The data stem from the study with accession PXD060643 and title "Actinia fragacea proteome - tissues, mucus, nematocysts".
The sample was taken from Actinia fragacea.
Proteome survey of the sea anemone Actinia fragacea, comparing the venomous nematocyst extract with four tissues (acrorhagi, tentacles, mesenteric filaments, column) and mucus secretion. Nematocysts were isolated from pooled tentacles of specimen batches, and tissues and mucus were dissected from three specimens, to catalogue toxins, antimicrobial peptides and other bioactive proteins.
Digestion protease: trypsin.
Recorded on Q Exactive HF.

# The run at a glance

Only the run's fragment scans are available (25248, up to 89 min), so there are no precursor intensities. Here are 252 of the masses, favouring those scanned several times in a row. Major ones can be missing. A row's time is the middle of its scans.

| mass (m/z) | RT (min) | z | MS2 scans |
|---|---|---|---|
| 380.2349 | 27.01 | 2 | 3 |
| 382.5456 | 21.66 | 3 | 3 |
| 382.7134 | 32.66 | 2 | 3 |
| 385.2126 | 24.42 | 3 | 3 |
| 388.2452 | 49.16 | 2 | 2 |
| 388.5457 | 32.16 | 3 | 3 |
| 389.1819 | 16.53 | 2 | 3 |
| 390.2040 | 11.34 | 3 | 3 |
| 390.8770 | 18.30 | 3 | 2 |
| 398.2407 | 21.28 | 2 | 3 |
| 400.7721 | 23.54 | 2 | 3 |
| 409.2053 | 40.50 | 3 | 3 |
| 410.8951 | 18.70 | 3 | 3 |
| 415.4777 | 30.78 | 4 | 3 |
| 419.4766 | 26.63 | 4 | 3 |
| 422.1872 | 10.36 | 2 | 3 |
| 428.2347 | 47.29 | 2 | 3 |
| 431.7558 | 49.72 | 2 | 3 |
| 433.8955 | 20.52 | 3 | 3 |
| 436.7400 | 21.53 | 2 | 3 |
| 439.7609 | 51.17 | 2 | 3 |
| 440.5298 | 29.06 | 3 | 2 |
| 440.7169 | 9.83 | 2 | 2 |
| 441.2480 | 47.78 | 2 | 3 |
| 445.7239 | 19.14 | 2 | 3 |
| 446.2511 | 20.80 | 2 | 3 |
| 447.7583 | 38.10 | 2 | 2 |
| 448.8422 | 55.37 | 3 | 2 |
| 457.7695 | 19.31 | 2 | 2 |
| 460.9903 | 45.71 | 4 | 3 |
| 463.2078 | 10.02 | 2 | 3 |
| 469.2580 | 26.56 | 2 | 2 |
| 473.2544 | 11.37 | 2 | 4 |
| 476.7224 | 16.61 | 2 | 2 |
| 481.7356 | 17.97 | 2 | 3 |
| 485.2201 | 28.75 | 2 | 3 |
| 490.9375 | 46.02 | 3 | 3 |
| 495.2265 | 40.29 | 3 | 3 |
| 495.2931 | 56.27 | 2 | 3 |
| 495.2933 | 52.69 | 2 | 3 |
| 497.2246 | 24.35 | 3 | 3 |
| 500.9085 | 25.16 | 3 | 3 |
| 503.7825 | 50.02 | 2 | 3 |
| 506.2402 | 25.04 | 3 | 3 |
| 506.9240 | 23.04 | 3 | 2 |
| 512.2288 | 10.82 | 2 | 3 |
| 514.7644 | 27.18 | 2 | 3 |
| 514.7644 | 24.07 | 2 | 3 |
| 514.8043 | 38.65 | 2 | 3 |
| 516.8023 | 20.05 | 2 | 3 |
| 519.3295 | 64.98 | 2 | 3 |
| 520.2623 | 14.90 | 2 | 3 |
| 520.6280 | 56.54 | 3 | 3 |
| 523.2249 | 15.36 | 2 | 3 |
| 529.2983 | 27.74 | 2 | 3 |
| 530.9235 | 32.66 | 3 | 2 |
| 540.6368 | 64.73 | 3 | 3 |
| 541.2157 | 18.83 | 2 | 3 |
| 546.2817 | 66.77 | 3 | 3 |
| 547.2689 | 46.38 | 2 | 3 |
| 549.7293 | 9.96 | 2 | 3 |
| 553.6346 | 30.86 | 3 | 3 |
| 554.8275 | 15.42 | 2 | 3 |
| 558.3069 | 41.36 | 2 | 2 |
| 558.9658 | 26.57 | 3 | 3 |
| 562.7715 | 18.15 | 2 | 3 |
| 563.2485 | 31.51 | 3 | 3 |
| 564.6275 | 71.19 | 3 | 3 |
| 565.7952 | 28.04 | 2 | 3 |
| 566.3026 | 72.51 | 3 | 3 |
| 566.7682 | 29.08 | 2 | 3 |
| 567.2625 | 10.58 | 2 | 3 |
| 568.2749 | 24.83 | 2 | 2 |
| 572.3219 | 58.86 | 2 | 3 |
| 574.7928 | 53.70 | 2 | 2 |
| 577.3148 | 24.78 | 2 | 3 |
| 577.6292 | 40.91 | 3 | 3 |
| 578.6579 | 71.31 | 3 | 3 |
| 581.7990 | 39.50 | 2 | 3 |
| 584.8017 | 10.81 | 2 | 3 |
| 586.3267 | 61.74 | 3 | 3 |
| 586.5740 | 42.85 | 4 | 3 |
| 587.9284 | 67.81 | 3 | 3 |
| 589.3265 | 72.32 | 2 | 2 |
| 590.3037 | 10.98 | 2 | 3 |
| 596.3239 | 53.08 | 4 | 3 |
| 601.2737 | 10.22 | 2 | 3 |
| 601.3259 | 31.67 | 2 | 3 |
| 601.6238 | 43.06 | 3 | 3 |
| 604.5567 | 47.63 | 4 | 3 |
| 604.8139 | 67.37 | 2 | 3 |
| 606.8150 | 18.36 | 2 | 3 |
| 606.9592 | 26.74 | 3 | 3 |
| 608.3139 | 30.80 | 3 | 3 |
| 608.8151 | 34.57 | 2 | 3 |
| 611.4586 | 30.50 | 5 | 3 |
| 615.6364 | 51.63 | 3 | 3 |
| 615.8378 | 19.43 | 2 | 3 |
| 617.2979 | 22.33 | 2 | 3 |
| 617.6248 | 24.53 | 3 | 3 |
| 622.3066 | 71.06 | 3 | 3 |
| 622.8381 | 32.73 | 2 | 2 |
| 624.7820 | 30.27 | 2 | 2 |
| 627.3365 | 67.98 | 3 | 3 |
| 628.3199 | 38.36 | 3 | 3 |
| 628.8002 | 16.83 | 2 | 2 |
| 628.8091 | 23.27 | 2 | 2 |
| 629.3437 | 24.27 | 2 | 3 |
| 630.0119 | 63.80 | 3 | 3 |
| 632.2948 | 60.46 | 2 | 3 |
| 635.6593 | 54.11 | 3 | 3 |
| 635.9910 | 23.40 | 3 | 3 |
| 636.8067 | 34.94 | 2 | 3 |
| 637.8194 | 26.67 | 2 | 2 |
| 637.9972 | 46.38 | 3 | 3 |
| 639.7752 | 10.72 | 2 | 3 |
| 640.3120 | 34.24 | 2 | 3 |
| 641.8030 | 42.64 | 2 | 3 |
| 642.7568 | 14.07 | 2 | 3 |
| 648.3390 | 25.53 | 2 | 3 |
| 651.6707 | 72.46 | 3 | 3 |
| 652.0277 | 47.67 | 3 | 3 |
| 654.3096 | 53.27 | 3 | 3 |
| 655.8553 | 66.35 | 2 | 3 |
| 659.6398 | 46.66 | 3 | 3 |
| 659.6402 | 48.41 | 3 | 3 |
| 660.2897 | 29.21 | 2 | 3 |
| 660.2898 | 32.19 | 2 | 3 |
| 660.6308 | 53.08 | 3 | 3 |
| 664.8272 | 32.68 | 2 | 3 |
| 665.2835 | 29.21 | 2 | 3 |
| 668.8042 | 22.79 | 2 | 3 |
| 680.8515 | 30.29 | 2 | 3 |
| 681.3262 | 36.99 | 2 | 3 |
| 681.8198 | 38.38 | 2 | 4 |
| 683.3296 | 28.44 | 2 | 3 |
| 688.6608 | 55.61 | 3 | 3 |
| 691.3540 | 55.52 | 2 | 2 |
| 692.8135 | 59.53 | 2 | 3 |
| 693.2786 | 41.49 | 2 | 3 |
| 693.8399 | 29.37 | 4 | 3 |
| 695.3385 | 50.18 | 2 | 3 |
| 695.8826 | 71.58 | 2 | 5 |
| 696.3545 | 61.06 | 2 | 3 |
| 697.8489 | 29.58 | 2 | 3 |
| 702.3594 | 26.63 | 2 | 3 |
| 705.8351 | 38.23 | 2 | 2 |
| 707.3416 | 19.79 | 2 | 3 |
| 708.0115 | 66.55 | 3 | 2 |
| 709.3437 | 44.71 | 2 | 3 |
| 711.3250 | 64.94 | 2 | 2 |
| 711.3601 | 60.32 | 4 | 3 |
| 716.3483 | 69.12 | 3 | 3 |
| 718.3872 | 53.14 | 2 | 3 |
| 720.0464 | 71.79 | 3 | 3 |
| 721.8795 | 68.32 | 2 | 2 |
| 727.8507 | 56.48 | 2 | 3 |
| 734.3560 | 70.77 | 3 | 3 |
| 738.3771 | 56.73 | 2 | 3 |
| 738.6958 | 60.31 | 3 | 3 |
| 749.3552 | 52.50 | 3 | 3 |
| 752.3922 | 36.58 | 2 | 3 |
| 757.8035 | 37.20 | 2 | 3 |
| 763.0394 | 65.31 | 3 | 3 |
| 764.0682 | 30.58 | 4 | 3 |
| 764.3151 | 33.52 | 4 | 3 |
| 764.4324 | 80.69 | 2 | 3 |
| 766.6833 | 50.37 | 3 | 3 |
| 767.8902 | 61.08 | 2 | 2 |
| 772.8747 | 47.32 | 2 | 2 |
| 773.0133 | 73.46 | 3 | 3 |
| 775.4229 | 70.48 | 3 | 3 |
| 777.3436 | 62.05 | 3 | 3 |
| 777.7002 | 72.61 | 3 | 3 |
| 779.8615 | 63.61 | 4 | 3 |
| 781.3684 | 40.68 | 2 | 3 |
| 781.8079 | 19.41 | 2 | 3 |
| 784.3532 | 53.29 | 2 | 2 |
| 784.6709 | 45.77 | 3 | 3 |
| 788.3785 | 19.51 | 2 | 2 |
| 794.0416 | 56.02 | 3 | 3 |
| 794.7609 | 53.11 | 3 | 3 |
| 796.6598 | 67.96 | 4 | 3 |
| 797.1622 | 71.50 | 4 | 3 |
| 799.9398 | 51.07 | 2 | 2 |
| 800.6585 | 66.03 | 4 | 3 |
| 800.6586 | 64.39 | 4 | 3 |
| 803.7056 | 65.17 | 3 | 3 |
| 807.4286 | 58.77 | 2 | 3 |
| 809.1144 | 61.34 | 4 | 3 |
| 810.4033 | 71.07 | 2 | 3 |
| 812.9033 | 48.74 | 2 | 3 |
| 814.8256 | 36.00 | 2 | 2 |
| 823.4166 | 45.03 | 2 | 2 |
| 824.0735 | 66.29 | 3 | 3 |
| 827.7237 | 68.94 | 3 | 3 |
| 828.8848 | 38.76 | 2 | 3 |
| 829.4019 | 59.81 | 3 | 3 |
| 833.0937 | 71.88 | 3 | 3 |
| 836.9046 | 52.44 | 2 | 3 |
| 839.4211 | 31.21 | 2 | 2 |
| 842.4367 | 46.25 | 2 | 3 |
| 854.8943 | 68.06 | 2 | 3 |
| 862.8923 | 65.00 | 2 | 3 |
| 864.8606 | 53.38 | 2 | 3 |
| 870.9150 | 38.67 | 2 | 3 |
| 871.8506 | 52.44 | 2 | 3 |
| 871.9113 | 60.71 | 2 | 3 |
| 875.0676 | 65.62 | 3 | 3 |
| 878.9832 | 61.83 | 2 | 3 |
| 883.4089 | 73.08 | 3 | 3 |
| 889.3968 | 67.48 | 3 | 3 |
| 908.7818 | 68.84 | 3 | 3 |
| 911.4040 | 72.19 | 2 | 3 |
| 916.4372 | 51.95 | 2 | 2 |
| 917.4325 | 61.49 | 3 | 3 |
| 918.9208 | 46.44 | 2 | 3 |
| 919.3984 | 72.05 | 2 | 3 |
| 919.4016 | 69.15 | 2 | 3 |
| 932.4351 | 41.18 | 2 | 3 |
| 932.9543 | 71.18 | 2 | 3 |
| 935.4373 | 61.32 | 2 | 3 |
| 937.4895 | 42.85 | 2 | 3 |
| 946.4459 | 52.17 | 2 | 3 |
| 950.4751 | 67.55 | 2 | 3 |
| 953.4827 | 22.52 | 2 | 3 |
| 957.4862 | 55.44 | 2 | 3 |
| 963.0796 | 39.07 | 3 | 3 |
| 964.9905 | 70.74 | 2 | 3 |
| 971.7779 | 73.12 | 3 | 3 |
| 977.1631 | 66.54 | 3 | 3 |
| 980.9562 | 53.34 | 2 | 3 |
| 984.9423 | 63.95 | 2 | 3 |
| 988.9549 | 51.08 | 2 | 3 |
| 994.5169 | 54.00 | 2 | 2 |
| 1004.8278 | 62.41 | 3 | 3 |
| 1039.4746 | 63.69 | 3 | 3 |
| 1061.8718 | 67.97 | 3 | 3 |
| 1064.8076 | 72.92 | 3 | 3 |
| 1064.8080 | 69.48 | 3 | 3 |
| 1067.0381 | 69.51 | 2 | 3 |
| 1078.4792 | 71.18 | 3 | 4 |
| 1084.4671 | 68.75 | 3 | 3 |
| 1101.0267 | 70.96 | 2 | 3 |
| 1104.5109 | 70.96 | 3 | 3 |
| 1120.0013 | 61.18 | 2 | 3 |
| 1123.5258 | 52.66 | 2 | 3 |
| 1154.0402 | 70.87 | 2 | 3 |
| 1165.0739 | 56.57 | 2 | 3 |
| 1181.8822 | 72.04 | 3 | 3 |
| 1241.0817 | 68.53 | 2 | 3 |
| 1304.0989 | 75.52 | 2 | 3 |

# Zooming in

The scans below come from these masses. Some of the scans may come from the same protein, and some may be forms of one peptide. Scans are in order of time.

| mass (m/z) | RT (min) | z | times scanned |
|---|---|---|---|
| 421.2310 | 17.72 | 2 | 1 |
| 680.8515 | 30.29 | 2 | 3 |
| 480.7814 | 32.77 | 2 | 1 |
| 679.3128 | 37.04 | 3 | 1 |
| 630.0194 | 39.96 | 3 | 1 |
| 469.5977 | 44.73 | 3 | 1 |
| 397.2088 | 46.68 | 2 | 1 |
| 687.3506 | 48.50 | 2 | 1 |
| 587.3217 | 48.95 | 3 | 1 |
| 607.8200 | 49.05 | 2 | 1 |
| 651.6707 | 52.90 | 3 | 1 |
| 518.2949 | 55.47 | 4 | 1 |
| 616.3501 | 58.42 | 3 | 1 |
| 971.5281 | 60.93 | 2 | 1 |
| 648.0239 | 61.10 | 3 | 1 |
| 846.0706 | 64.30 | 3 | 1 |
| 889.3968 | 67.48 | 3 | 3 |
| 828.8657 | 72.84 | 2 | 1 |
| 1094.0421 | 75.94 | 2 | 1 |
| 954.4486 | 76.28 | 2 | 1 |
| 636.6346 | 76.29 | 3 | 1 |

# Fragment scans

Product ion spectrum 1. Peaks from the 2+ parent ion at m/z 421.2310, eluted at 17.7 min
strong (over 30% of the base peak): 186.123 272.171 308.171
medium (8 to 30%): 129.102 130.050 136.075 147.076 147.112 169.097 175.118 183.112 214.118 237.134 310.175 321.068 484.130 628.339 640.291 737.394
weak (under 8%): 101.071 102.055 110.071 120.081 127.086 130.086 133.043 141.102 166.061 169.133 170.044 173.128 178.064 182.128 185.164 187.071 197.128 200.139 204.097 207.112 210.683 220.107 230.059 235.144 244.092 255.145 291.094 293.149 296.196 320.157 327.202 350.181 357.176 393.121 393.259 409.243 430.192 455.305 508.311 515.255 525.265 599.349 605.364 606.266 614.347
Best match: NVIQDPR
Estimated probability: 95%
Source protein: T-complex protein 1 subunit gamma (LOC116306122, A0A6P8IY04, Actinia tenebrosa)
Peaks accounted for:
y2: 272.171
a2: 186.123
y5: 628.339
b2: 214.118
b3-NH3: 310.175
y1: 175.118
y4: 515.255
imm Q: 101.071
IQD internal: 357.176
y2-NH3: 255.145
b3: 327.202

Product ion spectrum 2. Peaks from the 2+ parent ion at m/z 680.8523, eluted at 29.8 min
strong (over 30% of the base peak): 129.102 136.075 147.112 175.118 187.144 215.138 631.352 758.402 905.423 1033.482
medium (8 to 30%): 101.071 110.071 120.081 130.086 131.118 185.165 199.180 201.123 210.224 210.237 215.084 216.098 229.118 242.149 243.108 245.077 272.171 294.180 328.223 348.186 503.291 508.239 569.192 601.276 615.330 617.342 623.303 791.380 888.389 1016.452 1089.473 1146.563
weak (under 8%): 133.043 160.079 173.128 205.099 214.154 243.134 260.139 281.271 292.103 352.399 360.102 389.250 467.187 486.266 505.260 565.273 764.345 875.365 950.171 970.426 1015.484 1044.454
Best match: TLIQNC(+57.02)GANTIR
Estimated probability: 99%
Source protein: T-complex protein 1 subunit gamma (LOC116306122, A0A6P8IY04, Actinia tenebrosa)
Peaks accounted for:
b2: 215.138
y8: 905.423
a2: 187.144
y9: 1033.482
y6: 631.352
y1: 175.118
y7: 791.380
y10: 1146.563
y9-H2O++: 508.239
IQ internal: 242.149
imm Q: 101.071
y9-NH3: 1016.452
y4: 503.291
b3: 328.223
y8-NH3: 888.389
QN internal: 243.108
NT internal: 216.098
y10-NH3++: 565.273
IQ-CO internal: 214.154
imm C(cam): 133.043
y3: 389.250
y4-NH3: 486.266

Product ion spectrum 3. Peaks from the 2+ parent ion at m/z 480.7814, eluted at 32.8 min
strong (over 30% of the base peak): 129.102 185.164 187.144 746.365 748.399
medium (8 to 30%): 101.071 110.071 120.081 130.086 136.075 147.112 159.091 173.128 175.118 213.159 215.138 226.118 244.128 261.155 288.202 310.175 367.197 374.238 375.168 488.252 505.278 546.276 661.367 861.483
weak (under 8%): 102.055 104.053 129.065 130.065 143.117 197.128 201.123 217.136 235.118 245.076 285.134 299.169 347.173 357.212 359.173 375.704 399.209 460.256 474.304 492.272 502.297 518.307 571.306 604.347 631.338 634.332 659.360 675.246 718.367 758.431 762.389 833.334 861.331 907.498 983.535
Best match: VLSGVMINK
Estimated probability: 99%
Source protein: T-complex protein 1 subunit gamma (LOC116306122, A0A6P8IY04, Actinia tenebrosa)
Peaks accounted for:
a2: 185.164
y7: 748.399
y1-H2O: 129.102
y2: 261.155
b2: 213.159
y1: 147.112
y2-NH3: 244.128
SGVM internal: 375.168
y4: 505.278
y3: 374.238
y8: 861.483
y6: 661.367
y4-NH3: 488.252
LS-CO internal: 173.128
y1-NH3: 130.086
LS internal: 201.123
b4: 357.212
imm M: 104.053
MIN internal: 359.173
y5: 604.347
Looks chimeric with: ASQTAPQVLFSHR (3+), giving y1 175.118, y3 399.209, y4 546.276, y5 659.360, y6 758.431, y8 983.535

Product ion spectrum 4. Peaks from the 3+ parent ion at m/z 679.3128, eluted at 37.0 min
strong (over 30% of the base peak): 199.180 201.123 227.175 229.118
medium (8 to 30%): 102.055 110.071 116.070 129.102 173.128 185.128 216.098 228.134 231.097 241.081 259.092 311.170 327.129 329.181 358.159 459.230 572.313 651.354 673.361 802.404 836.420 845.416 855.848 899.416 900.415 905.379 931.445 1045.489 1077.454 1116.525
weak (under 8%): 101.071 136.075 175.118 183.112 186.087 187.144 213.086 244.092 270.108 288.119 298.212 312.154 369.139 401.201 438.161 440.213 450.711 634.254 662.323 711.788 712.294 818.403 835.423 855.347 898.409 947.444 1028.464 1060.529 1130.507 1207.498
Best match: LLVGTESEESQDLHEDHP isolated at M+1
Estimated probability: 80%
Source protein: Sorting nexin-30-like (LOC116300180, A0A6P8IBU1, Actinia tenebrosa), if the peptide is right
Peaks accounted for:
a2: 199.180
b2: 227.175
imm E: 102.055
imm H: 110.071
b10: 1045.489
y15++ M+1: 855.848
y1: 116.070
y9: 1077.454
y5: 634.254
y12++ M+1: 712.294
imm Q: 101.071
GTE internal: 288.119
GTE-H2O internal: 270.108
y12++: 711.788
y15++: 855.347

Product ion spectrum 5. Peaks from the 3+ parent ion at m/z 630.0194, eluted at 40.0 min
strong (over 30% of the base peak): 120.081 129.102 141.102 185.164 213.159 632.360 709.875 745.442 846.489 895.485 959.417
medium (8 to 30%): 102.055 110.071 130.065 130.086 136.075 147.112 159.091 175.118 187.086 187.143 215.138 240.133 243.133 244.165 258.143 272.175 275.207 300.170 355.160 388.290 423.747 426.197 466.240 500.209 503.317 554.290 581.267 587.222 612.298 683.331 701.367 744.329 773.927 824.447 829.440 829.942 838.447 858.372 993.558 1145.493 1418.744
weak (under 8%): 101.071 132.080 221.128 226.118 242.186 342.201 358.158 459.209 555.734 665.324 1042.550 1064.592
Best match: VIEKPAGEAFTLEDIKK
Estimated probability: 99%
Source protein: Alanine--glyoxylate aminotransferase (LOC116300507, A0A6P8ICF4, Actinia tenebrosa)
Peaks accounted for:
imm F: 120.081
y1-H2O: 129.102
a2: 185.164
y7: 846.489
b9: 895.485
y6: 745.442
y5: 632.360
b2: 213.159
y13++: 709.875
EK-H2O internal: 240.133
y1: 147.112
b8: 824.447
y2: 275.207
y8: 993.558
y13: 1418.744
y3: 388.290
y15++: 838.447
y1-NH3: 130.086
TL internal: 215.138
imm E: 102.055
y4: 503.317
y15-H2O++ M+1: 829.942
PAGE internal: 355.160
PAGEA internal: 426.197
TL-CO internal: 187.143
y15-H2O++: 829.440
y7++: 423.747
y14++: 773.927
EK internal: 258.143
IE internal: 243.133
y13-NH3++: 701.367
LED internal: 358.158
TLED internal: 459.209
y9: 1064.592
b3: 342.201
IK internal: 242.186
b10: 1042.550
PAG internal: 226.118

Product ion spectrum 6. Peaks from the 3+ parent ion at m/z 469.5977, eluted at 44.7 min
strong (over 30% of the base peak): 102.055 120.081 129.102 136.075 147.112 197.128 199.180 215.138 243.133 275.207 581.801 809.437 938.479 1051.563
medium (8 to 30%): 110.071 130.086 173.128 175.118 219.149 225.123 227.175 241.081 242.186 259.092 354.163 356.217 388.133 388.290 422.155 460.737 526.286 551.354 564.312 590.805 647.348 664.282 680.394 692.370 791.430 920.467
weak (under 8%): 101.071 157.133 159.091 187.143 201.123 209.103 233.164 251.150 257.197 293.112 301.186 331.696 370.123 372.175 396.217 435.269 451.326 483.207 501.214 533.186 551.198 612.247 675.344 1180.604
Best match: ILELEEEYIKK
Estimated probability: 99%
Source protein: T-complex protein 1 subunit gamma (LOC116306122, A0A6P8IY04, Actinia tenebrosa)
Peaks accounted for:
LE-CO internal: 215.138
a2: 199.180
LE internal: 243.133
y1-H2O: 129.102
y7: 938.479
imm E: 102.055
y2: 275.207
y1: 147.112
y6: 809.437
y8: 1051.563
y9-H2O++: 581.801
imm Y: 136.075
b2: 227.175
y5: 680.394
y4: 551.354
y1-NH3: 130.086
y8++: 526.286
EE internal: 259.092
LE-H2O internal: 225.123
y7-H2O++: 460.737
y3: 388.290
y10++: 647.348
y6-H2O: 791.430
EE-H2O internal: 241.081
b3: 356.217
y7-H2O: 920.467
IK internal: 242.186
ELE-H2O internal: 354.163
EEY internal: 422.155
EEE internal: 388.133
y9++: 590.805
ELE internal: 372.175
y9: 1180.604
y6-H2O++: 396.217
EEE-H2O internal: 370.123
y2-H2O: 257.197
ELEE internal: 501.214
y5-H2O++: 331.696
EEEY internal: 551.198
EY internal: 293.112

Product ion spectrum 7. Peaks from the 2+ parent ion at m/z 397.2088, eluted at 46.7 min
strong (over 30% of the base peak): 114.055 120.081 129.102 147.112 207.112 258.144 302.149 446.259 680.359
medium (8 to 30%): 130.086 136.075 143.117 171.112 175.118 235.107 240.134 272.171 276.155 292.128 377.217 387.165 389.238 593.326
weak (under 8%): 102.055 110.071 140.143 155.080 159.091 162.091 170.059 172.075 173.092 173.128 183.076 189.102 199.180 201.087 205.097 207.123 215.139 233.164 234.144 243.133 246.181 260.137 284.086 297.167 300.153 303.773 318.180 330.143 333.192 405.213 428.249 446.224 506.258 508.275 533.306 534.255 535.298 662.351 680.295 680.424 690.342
Best match: (+42.01)-ASFGLEK
Estimated probability: 99%
Source protein: Alanine--glyoxylate aminotransferase (LOC116300507, A0A6P8ICF4, Actinia tenebrosa)
Peaks accounted for:
y4: 446.259
imm F: 120.081
SF-CO internal: 207.112
y6: 680.359
b1: 114.055
y1: 147.112
y1-H2O: 129.102
y2-H2O: 258.144
SFG internal: 292.128
y2: 276.155
y5: 593.326
y1-NH3: 130.086
b4-H2O: 387.165
GL internal: 171.112
y3: 389.238
SF internal: 235.107
GL-CO internal: 143.117
b2: 201.087
b3-H2O: 330.143
imm E: 102.055
SFGL internal: 405.213
FGL internal: 318.180
y6-H2O: 662.351
FG internal: 205.097
LE internal: 243.133
y5++: 297.167
b2-H2O: 183.076
y4-H2O: 428.249
LE-CO internal: 215.139
a2: 173.092
GLE internal: 300.153

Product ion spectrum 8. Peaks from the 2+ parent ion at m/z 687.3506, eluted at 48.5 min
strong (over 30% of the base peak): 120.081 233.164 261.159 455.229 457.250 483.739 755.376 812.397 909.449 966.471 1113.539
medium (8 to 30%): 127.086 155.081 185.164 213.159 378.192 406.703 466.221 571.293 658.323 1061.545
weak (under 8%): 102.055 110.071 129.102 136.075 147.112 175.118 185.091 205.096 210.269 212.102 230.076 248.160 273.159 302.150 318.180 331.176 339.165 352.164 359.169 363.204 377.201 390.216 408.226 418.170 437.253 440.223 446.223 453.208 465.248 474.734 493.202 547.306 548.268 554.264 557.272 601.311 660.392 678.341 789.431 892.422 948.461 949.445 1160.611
Best match: FLFGPGPSNPNAR
Estimated probability: 99%
Source protein: Alanine--glyoxylate aminotransferase (LOC116300507, A0A6P8ICF4, Actinia tenebrosa)
Peaks accounted for:
y9++: 455.229
y9: 909.449
a2: 233.164
y10: 966.471
imm F: 120.081
y7: 755.376
y11: 1113.539
b2: 261.159
y8: 812.397
y10++: 483.739
y4: 457.250
y7++: 378.192
GP internal: 155.081
y5: 571.293
y6: 658.323
y8++: 406.703
GP-CO internal: 127.086
y10-H2O++: 474.734
y1: 175.118
y11++: 557.272
FGPG internal: 359.169
y11-H2O++: 548.268
NP internal: 212.102
y9-NH3: 892.422
LFG internal: 318.180
y10-NH3: 949.445
prec-H2O++: 678.341
b4: 465.248
FG internal: 205.096
b3-H2O: 390.216
b3: 408.226
PGPSN internal: 453.208
FGP internal: 302.150
y4-NH3: 440.223
a4: 437.253
y9-H2O++: 446.223
b6-H2O: 601.311
y10-H2O: 948.461
PS internal: 185.091
y5-NH3: 554.264
PGPS internal: 339.165

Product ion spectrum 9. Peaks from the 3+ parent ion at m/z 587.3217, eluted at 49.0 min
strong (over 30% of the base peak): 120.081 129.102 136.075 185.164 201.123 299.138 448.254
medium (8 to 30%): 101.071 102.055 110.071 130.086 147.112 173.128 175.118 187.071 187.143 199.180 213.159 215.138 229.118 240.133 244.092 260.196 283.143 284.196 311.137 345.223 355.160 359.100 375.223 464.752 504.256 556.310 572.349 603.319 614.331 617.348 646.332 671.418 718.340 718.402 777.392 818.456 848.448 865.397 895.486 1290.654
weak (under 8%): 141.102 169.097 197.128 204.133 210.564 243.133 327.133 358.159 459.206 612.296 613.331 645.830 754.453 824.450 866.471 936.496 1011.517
Against scan 5, the neutral mass is about 128.09 Da lighter. The peaks in common include scan 5's b2, b8, b9 and y1. Shifted by that mass: that scan's y3 to 260.196 (y2 here), y4 to 375.223 (y3 here), y6 to 617.348 (y5 here), y7 to 718.402 (y6 here), y9 to 936.496 (y8 here).
Best match: VIEKPAGEAFTLEDIK
Estimated probability: 99%
Source protein: Alanine--glyoxylate aminotransferase (LOC116300507, A0A6P8ICF4, Actinia tenebrosa)
Peaks accounted for:
imm F: 120.081
a2: 185.164
y1-H2O: 129.102
y2: 260.196
y6: 718.402
y1: 147.112
b2: 213.159
y5: 617.348
y12: 1290.654
y1-NH3: 130.086
PAGE internal: 355.160
b9: 895.486
imm E: 102.055
y12++ M+1: 646.332
y3: 375.223
y8: 936.496
b8: 824.450
TLED internal: 459.206
LED internal: 358.159
y12++: 645.830

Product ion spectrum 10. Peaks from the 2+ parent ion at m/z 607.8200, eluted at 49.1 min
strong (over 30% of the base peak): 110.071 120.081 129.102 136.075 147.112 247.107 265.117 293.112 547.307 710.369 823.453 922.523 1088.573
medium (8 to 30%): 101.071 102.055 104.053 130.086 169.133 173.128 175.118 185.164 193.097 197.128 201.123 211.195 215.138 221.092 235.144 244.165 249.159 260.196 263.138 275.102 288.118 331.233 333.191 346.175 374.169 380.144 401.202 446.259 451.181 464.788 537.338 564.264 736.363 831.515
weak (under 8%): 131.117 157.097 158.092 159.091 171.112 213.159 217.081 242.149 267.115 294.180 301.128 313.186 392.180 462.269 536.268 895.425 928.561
Best match: EYVLYTDAIK
Estimated probability: 99%
Source protein: Sorting nexin-30-like (LOC116300180, A0A6P8IBU1, Actinia tenebrosa)
Peaks accounted for:
a2: 265.117
y7: 823.453
y6: 710.369
imm Y: 136.075
b2: 293.112
y1-H2O: 129.102
y5: 547.307
y8: 922.523
y1: 147.112
YTDA internal: 451.181
b3-H2O: 374.169
y1-NH3: 130.086
TDA internal: 288.118
y2: 260.196
y3: 331.233
a1: 102.055
VL-CO internal: 185.164
b2-H2O: 275.102
y4: 446.259
YV internal: 263.138
YTD internal: 380.144
TDAI internal: 401.202
YV-CO internal: 235.144
VL internal: 213.159
b3: 392.180
TD internal: 217.081

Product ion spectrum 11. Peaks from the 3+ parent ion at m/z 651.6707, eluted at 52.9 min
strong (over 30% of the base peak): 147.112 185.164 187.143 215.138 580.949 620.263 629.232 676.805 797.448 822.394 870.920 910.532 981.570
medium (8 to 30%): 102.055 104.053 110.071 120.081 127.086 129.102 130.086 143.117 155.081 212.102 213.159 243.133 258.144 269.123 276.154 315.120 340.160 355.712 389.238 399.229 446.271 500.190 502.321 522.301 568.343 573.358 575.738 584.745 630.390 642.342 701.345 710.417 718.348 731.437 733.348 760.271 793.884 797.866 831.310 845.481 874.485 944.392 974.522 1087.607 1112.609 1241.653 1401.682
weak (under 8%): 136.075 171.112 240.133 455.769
Best match: LVPGGGAC(+57.02)EMALAH(+15.99)ALIEK
Estimated probability: 98%
Source protein: T-complex protein 1 subunit gamma (LOC116306122, A0A6P8IY04, Actinia tenebrosa)
Peaks accounted for:
y17+++: 580.949
a2: 185.164
y17++: 870.920
y7: 797.448
y16++: 822.394
y9: 981.570
IE-CO internal: 215.138
y1: 147.112
y8: 910.532
b2: 213.159
y5: 573.358
y1-H2O: 129.102
imm M: 104.053
y2: 276.154
y2-H2O: 258.144
PG internal: 155.081
y10: 1112.609
y3: 389.238
PGGGA internal: 340.160
y1-NH3: 130.086
imm H: 110.071
y15++: 793.884
PGGGAC(+57.02) internal: 500.190
y4: 502.321
imm E: 102.055
PGG internal: 212.102
PGGG internal: 269.123
y7++: 399.229
y11: 1241.653
y12++: 701.345
IE internal: 243.133
y12: 1401.682
PG-CO internal: 127.086
y8++: 455.769

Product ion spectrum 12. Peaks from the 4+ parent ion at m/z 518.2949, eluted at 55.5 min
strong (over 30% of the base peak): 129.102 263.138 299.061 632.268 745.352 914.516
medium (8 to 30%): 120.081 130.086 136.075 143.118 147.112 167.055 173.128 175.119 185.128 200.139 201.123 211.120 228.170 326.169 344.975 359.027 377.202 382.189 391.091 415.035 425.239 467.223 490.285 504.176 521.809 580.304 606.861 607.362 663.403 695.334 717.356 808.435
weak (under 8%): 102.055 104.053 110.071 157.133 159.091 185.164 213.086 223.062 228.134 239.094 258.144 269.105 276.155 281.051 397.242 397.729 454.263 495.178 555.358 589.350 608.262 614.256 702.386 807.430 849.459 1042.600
Best match: KLC(+57.02)DDIIAVKPDLVITEK
Estimated probability: 99%
Source protein: T-complex protein 1 subunit gamma (LOC116306122, A0A6P8IY04, Actinia tenebrosa)
Peaks accounted for:
y1-H2O: 129.102
y8: 914.516
b5: 632.268
b6: 745.352
y4: 490.285
y1: 147.112
y3: 377.202
y9++: 521.809
y12++: 663.403
y11++ M+1: 607.362
C(+57.02)DD internal: 391.091
y11++: 606.861
PDL internal: 326.169
PDLV internal: 425.239
LC(+57.02)DD internal: 504.176
a6: 717.356
y1-NH3: 130.086
b5-H2O: 614.256
y2-H2O: 258.144
y2: 276.155
KPDL internal: 454.263
imm E: 102.055
y5: 589.350

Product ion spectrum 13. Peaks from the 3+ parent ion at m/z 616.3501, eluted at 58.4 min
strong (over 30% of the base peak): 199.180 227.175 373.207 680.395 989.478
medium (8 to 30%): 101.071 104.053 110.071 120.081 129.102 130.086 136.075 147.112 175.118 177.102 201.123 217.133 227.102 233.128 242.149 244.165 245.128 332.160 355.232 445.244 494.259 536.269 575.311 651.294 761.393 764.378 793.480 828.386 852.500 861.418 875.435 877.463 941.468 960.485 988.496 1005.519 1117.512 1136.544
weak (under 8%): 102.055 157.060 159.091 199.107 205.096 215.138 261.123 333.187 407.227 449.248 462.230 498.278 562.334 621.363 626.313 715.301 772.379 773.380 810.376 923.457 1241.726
Best match: LLESYPTHIIPPLPEK
Estimated probability: 90%
Source protein: Sorting nexin-30-like (LOC116300180, A0A6P8IBU1, Actinia tenebrosa)
Peaks accounted for:
a2: 199.180
y6: 680.395
y3: 373.207
b2: 227.175
y1: 147.112
imm Y: 136.075
imm H: 110.071
y1-H2O: 129.102
b8: 941.468
b10-H2O++: 575.311
y7: 793.480
y1-NH3: 130.086
y11++: 621.363
b8-H2O++: 462.230
b8-H2O: 923.457
PTHII internal: 562.334
PTHI internal: 449.248
imm E: 102.055
y11: 1241.726
Looks chimeric with: LIQLLDEYPK (2+), giving y2 244.165, b3 355.232, y3 407.227, y4 536.269, y5 651.294, y6 764.378, y7 877.463, y8 1005.519

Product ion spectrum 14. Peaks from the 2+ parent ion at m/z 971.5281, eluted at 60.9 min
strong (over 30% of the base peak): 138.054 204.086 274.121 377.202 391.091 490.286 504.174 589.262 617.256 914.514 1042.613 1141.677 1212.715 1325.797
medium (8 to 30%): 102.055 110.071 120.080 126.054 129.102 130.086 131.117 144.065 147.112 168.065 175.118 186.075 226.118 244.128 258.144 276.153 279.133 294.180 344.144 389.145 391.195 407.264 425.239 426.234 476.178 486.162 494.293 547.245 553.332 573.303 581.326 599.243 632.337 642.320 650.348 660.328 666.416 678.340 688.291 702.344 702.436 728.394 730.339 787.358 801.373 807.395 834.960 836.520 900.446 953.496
Against scan 12, the neutral mass is about 128.11 Da lighter. Recurring here: that scan's y1, y2, y3, y4 and y8. Shifted by that mass: that scan's b6 to 617.256 (b5 here).
Best match: LC(+57.02)DDIIAVKPDLVITEK
Estimated probability: 99%
Source protein: T-complex protein 1 subunit gamma (LOC116306122, A0A6P8IY04, Actinia tenebrosa)
Peaks accounted for:
b4: 504.174
y11: 1212.715
y8: 914.514
y9: 1042.613
y12: 1325.797
b5: 617.256
y3: 377.202
y10: 1141.677
a5: 589.262
y4: 490.286
b2: 274.121
C(+57.02)DD internal: 391.091
y1: 147.112
y1-H2O: 129.102
y6: 702.436
y2-H2O: 258.144
a4: 476.178
b7: 801.373
b5-H2O: 599.243
b6: 730.339
PDLV internal: 425.239
y1-NH3: 130.086
b4-H2O: 486.162
b3: 389.145
imm E: 102.055
y2: 276.153
b8: 900.446
a6: 702.344
DDI internal: 344.144

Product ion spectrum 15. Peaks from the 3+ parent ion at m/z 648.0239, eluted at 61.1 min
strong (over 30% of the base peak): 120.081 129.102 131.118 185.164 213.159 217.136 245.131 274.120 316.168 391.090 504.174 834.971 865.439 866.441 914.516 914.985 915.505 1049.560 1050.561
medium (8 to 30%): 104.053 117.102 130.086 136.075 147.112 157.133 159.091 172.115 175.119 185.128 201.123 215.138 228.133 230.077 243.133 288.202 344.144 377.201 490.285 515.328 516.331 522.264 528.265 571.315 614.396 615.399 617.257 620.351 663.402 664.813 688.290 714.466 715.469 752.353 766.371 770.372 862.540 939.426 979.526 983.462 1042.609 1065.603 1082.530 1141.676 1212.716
The same neutral mass as scan 14, in a different charge state and at about the same time. Shared peaks include scan 14's b5, y1, y3, y4, y8, y9, y10 and y11.
Best match: LC(+57.02)DDIIAVKPDLVITEK
Estimated probability: 99%
Source protein: T-complex protein 1 subunit gamma (LOC116306122, A0A6P8IY04, Actinia tenebrosa)
Peaks accounted for:
y1-H2O: 129.102
y8: 914.516
C(+57.02)DD internal: 391.090
b2: 274.120
y15++: 834.971
y16++: 914.985
b4: 504.174
y1: 147.112
y9: 1042.609
y11: 1212.716
y12++: 663.402
DDI internal: 344.144
y3: 377.201
y4: 490.285
y10: 1141.676
b5: 617.257
y1-NH3: 130.086

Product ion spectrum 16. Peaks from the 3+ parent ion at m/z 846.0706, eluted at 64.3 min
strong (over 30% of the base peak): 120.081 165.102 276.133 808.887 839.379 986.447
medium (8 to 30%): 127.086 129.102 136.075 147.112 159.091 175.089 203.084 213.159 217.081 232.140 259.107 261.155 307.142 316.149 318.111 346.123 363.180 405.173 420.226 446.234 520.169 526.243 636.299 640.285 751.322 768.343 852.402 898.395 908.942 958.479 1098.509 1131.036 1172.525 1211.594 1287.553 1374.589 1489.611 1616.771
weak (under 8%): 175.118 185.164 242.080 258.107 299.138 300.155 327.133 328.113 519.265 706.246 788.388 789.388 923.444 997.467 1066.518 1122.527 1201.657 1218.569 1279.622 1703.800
Best match: FQESEVLSPGNHLTVFDTDLC(+57.02)K
Estimated probability: 99%
Source protein: omega-amidase (LOC116303777, A0A6P8ISN6, Actinia tenebrosa)
Peaks accounted for:
imm F: 120.081
b2: 276.133
y14++: 808.887
y2: 307.142
y15++: 852.402
b2-NH3: 259.107
y9: 1098.509
y5: 636.299
y14: 1616.771
y3: 420.226
y7: 898.395
b3: 405.173
y16++: 908.942
y6: 751.322
y1-H2O: 129.102
VL internal: 213.159
SEV internal: 316.149
y20++: 1131.036
y1: 147.112
ES internal: 217.081
ESE internal: 346.123
y10: 1211.594
y17++: 958.479
y19++: 1066.518
y8: 997.467
y20-NH3++: 1122.527
ESE-H2O internal: 328.113
VL-CO internal: 185.164
QE internal: 258.107
y15: 1703.800
PGNHL internal: 519.265

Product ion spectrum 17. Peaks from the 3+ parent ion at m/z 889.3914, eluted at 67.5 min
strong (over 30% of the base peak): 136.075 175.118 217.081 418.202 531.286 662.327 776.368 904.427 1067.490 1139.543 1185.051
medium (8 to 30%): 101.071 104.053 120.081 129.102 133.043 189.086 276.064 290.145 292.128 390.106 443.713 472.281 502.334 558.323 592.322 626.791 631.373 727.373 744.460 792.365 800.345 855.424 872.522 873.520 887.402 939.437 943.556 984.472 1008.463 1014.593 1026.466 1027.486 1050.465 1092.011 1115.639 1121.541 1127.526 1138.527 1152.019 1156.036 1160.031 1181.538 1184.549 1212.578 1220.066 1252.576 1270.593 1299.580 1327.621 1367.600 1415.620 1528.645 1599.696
Best match: none found

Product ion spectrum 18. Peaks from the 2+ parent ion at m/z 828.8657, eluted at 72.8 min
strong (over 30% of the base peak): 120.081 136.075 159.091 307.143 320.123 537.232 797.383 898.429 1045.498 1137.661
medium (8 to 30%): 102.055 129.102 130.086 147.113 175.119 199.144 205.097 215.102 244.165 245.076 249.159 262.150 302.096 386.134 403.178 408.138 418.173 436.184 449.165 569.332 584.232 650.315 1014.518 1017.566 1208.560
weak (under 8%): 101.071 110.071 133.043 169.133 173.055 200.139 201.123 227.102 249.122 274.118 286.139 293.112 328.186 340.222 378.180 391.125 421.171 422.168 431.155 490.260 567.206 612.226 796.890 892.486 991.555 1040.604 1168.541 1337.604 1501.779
Best match: FGDEYFTFITEC(+57.02)K
Estimated probability: 99%
Source protein: T-complex protein 1 subunit gamma (LOC116306122, A0A6P8IY04, Actinia tenebrosa)
Peaks accounted for:
imm F: 120.081
y8: 1045.498
y4: 537.232
y2: 307.143
imm Y: 136.075
b3: 320.123
y6: 797.383
y7: 898.429
y5: 650.315
y9: 1208.560
y1-H2O: 129.102
b4: 449.165
DE internal: 245.076
GDE internal: 302.096
y1: 147.113
a5: 584.232
b2: 205.097
y3: 436.184
y3-H2O: 418.173
y1-NH3: 130.086
DEY internal: 408.138
imm E: 102.055
y10: 1337.604
a4: 421.171
imm C(cam): 133.043
GD internal: 173.055
b4-H2O: 431.155
EY internal: 293.112
b5: 612.226
FT internal: 249.122
TEC(+57.02) internal: 391.125

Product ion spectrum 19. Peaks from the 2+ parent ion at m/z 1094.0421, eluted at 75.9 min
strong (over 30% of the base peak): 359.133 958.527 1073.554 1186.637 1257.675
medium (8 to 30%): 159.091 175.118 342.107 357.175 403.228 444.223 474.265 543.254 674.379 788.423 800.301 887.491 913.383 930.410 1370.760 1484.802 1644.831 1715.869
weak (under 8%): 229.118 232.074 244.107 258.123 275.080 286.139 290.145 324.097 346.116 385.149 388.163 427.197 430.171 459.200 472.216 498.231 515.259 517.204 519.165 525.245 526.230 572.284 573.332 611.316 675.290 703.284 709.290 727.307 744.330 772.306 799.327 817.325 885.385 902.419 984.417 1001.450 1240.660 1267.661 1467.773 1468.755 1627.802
Best match: WGDLAC(+57.02)NIALDAVNTVALDR
Estimated probability: 99%
Source protein: T-complex protein 1 subunit gamma (LOC116306122, A0A6P8IY04, Actinia tenebrosa)
Peaks accounted for:
y12: 1257.675
y11: 1186.637
y10: 1073.554
y9: 958.527
b3: 359.133
y15: 1644.831
y7: 788.423
y4: 474.265
y1: 175.118
y13: 1370.760
y14: 1484.802
y16: 1715.869
imm W: 159.091
GDLA internal: 357.175
b7-NH3: 800.301
y8: 887.491
b8: 930.410
b5: 543.254
b8-NH3: 913.383
y3: 403.228
a4: 444.223
y6: 674.379
LAC(+57.02)N internal: 459.200
a5: 515.259
y2: 290.145
b7: 817.325
GDL internal: 286.139
C(+57.02)NI internal: 388.163
y5: 573.332
b6: 703.284
b4: 472.216
b9: 1001.450
C(+57.02)N internal: 275.080
b9-NH3: 984.417
a8: 902.419
AC(+57.02) internal: 232.074
y14-NH3: 1467.773
y15-NH3: 1627.802
AC(+57.02)N internal: 346.116
b2: 244.107
DL internal: 229.118
b5-H2O: 525.245
a6: 675.290

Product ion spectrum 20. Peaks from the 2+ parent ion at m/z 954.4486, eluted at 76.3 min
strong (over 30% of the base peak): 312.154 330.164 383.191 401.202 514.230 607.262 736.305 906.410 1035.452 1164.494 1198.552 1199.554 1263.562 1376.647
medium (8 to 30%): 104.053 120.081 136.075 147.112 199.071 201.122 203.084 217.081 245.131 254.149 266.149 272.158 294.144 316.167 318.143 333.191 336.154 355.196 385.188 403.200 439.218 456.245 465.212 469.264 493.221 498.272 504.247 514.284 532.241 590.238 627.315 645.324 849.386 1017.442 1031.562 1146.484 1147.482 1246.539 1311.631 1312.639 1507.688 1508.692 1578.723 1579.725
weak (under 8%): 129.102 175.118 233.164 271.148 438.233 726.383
Best match: ESLAMLVEEGLENC(+57.02)WK
Estimated probability: 99%
Source protein: Alanine--glyoxylate aminotransferase (LOC116300507, A0A6P8ICF4, Actinia tenebrosa)
Peaks accounted for:
y9: 1164.494
y10: 1263.562
y7: 906.410
b3-H2O: 312.154
b4-H2O: 383.191
y11: 1376.647
y4: 607.262
b4: 401.202
y8: 1035.452
b3: 330.164
b5-H2O: 514.230
y5: 736.305
y3: 493.221
y12 M+1: 1508.692
y12: 1507.688
b6-H2O: 627.315
b5: 532.241
y2-NH3: 316.167
b2-H2O: 199.071
y9-H2O M+1: 1147.482
b2: 217.081
y2: 333.191
y9-H2O: 1146.484
b6: 645.324
y1: 147.112
SLA internal: 272.158
y13 M+1: 1579.725
y6: 849.386
AM internal: 203.084
y13: 1578.723
a5: 504.247
SL internal: 201.122
ML internal: 245.131
y4-NH3: 590.238
imm M: 104.053
SLAM internal: 403.200
y8-H2O: 1017.442
SLA-H2O internal: 254.149
y10-NH3: 1246.539
y1-H2O: 129.102
b7-H2O: 726.383

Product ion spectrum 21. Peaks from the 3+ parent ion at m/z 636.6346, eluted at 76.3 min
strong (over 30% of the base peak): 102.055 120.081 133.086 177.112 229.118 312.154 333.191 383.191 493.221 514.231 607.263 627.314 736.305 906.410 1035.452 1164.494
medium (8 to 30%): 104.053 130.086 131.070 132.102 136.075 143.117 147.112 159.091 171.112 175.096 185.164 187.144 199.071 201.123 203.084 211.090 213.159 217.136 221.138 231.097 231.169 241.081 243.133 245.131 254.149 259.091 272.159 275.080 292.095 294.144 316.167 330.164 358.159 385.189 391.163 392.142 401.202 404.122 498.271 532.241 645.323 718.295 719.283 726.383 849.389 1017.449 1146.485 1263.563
The same neutral mass as scan 20, at another charge and at about the same time. Shared peaks include scan 20's y3, y4, y5, y6, y7, y8, y9 and y10.
Best match: ESLAMLVEEGLENC(+57.02)WK
Estimated probability: 99%
Source protein: Alanine--glyoxylate aminotransferase (LOC116300507, A0A6P8ICF4, Actinia tenebrosa)
Peaks accounted for:
y5: 736.305
y7: 906.410
a1: 102.055
b4-H2O: 383.191
y4: 607.263
b5-H2O: 514.231
y8: 1035.452
y3: 493.221
b3-H2O: 312.154
y2: 333.191
VE internal: 229.118
y9: 1164.494
b6-H2O: 627.314
GL-CO internal: 143.117
y1: 147.112
b5: 532.241
imm W: 159.091
y5-H2O: 718.295
b6: 645.323
EE-H2O internal: 241.081
y6: 849.389
SL internal: 201.123
VEE internal: 358.159
y2-NH3: 316.167
b4: 401.202
EE internal: 259.091
LV-CO internal: 185.164
ML internal: 245.131
y9-H2O: 1146.485
AM internal: 203.084
ML-CO internal: 217.136
b3: 330.164
y8-H2O: 1017.449
y5-NH3: 719.283
GL internal: 171.112
imm M: 104.053
LV internal: 213.159
y1-NH3: 130.086
y10: 1263.563
b7-H2O: 726.383
SLA-H2O internal: 254.149
b2-H2O: 199.071
EE-CO internal: 231.097
NC(+57.02) internal: 275.080
SLA internal: 272.159
ENC(+57.02) internal: 404.122
LE internal: 243.133

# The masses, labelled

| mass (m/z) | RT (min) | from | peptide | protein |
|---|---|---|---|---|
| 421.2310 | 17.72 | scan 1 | NVIQDPR | T-complex protein 1 subunit gamma (A0A6P8IY04) |
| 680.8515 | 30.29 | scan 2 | TLIQNC(+57.02)GANTIR | T-complex protein 1 subunit gamma (A0A6P8IY04) |
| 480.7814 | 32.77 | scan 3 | VLSGVMINK | T-complex protein 1 subunit gamma (A0A6P8IY04) |
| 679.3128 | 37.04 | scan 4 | LLVGTESEESQDLHEDHP isolated at M+1 (uncertain) | Sorting nexin-30-like (A0A6P8IBU1), if the peptide is right |
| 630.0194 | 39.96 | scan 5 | VIEKPAGEAFTLEDIKK | Alanine--glyoxylate aminotransferase (A0A6P8ICF4) |
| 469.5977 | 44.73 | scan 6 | ILELEEEYIKK | T-complex protein 1 subunit gamma (A0A6P8IY04) |
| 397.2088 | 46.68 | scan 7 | (+42.01)-ASFGLEK | Alanine--glyoxylate aminotransferase (A0A6P8ICF4) |
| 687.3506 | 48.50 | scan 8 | FLFGPGPSNPNAR | Alanine--glyoxylate aminotransferase (A0A6P8ICF4) |
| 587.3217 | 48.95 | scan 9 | VIEKPAGEAFTLEDIK | Alanine--glyoxylate aminotransferase (A0A6P8ICF4) |
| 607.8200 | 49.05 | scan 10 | EYVLYTDAIK | Sorting nexin-30-like (A0A6P8IBU1) |
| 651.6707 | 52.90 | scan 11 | LVPGGGAC(+57.02)EMALAH(+15.99)ALIEK | T-complex protein 1 subunit gamma (A0A6P8IY04) |
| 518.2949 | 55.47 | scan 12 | KLC(+57.02)DDIIAVKPDLVITEK | T-complex protein 1 subunit gamma (A0A6P8IY04) |
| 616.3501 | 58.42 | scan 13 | LLESYPTHIIPPLPEK | Sorting nexin-30-like (A0A6P8IBU1) |
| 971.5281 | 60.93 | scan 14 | LC(+57.02)DDIIAVKPDLVITEK | T-complex protein 1 subunit gamma (A0A6P8IY04) |
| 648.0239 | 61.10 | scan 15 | LC(+57.02)DDIIAVKPDLVITEK | T-complex protein 1 subunit gamma (A0A6P8IY04) |
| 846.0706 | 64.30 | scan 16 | FQESEVLSPGNHLTVFDTDLC(+57.02)K | omega-amidase (A0A6P8ISN6) |
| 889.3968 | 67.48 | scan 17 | unknown | - |
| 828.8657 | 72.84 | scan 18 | FGDEYFTFITEC(+57.02)K | T-complex protein 1 subunit gamma (A0A6P8IY04) |
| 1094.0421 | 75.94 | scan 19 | WGDLAC(+57.02)NIALDAVNTVALDR | T-complex protein 1 subunit gamma (A0A6P8IY04) |
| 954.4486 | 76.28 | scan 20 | ESLAMLVEEGLENC(+57.02)WK | Alanine--glyoxylate aminotransferase (A0A6P8ICF4) |
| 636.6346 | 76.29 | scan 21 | ESLAMLVEEGLENC(+57.02)WK | Alanine--glyoxylate aminotransferase (A0A6P8ICF4) |

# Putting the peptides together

- Scans 1, 2, 3, 6, 11, 12, 14, 15, 18 and 19: 9 peptides of T-complex protein 1 subunit gamma (LOC116306122, A0A6P8IY04, Actinia tenebrosa). These scans cover residues 165-184, 211-219, 264-291, 352-364, 397-422 and 447-458 of its 541 residues.
- Scans 5, 7, 8, 9, 20 and 21: 5 peptides of Alanine--glyoxylate aminotransferase (LOC116300507, A0A6P8ICF4, Actinia tenebrosa). These scans cover residues 2-8, 28-40, 129-145 and 278-293 of its 396 residues.
- Scans 10 and 13: 2 peptides of Sorting nexin-30-like (LOC116300180, A0A6P8IBU1, Actinia tenebrosa). These scans cover residues 126-141 and 314-323 of its 468 residues. Scan 4 may belong here too.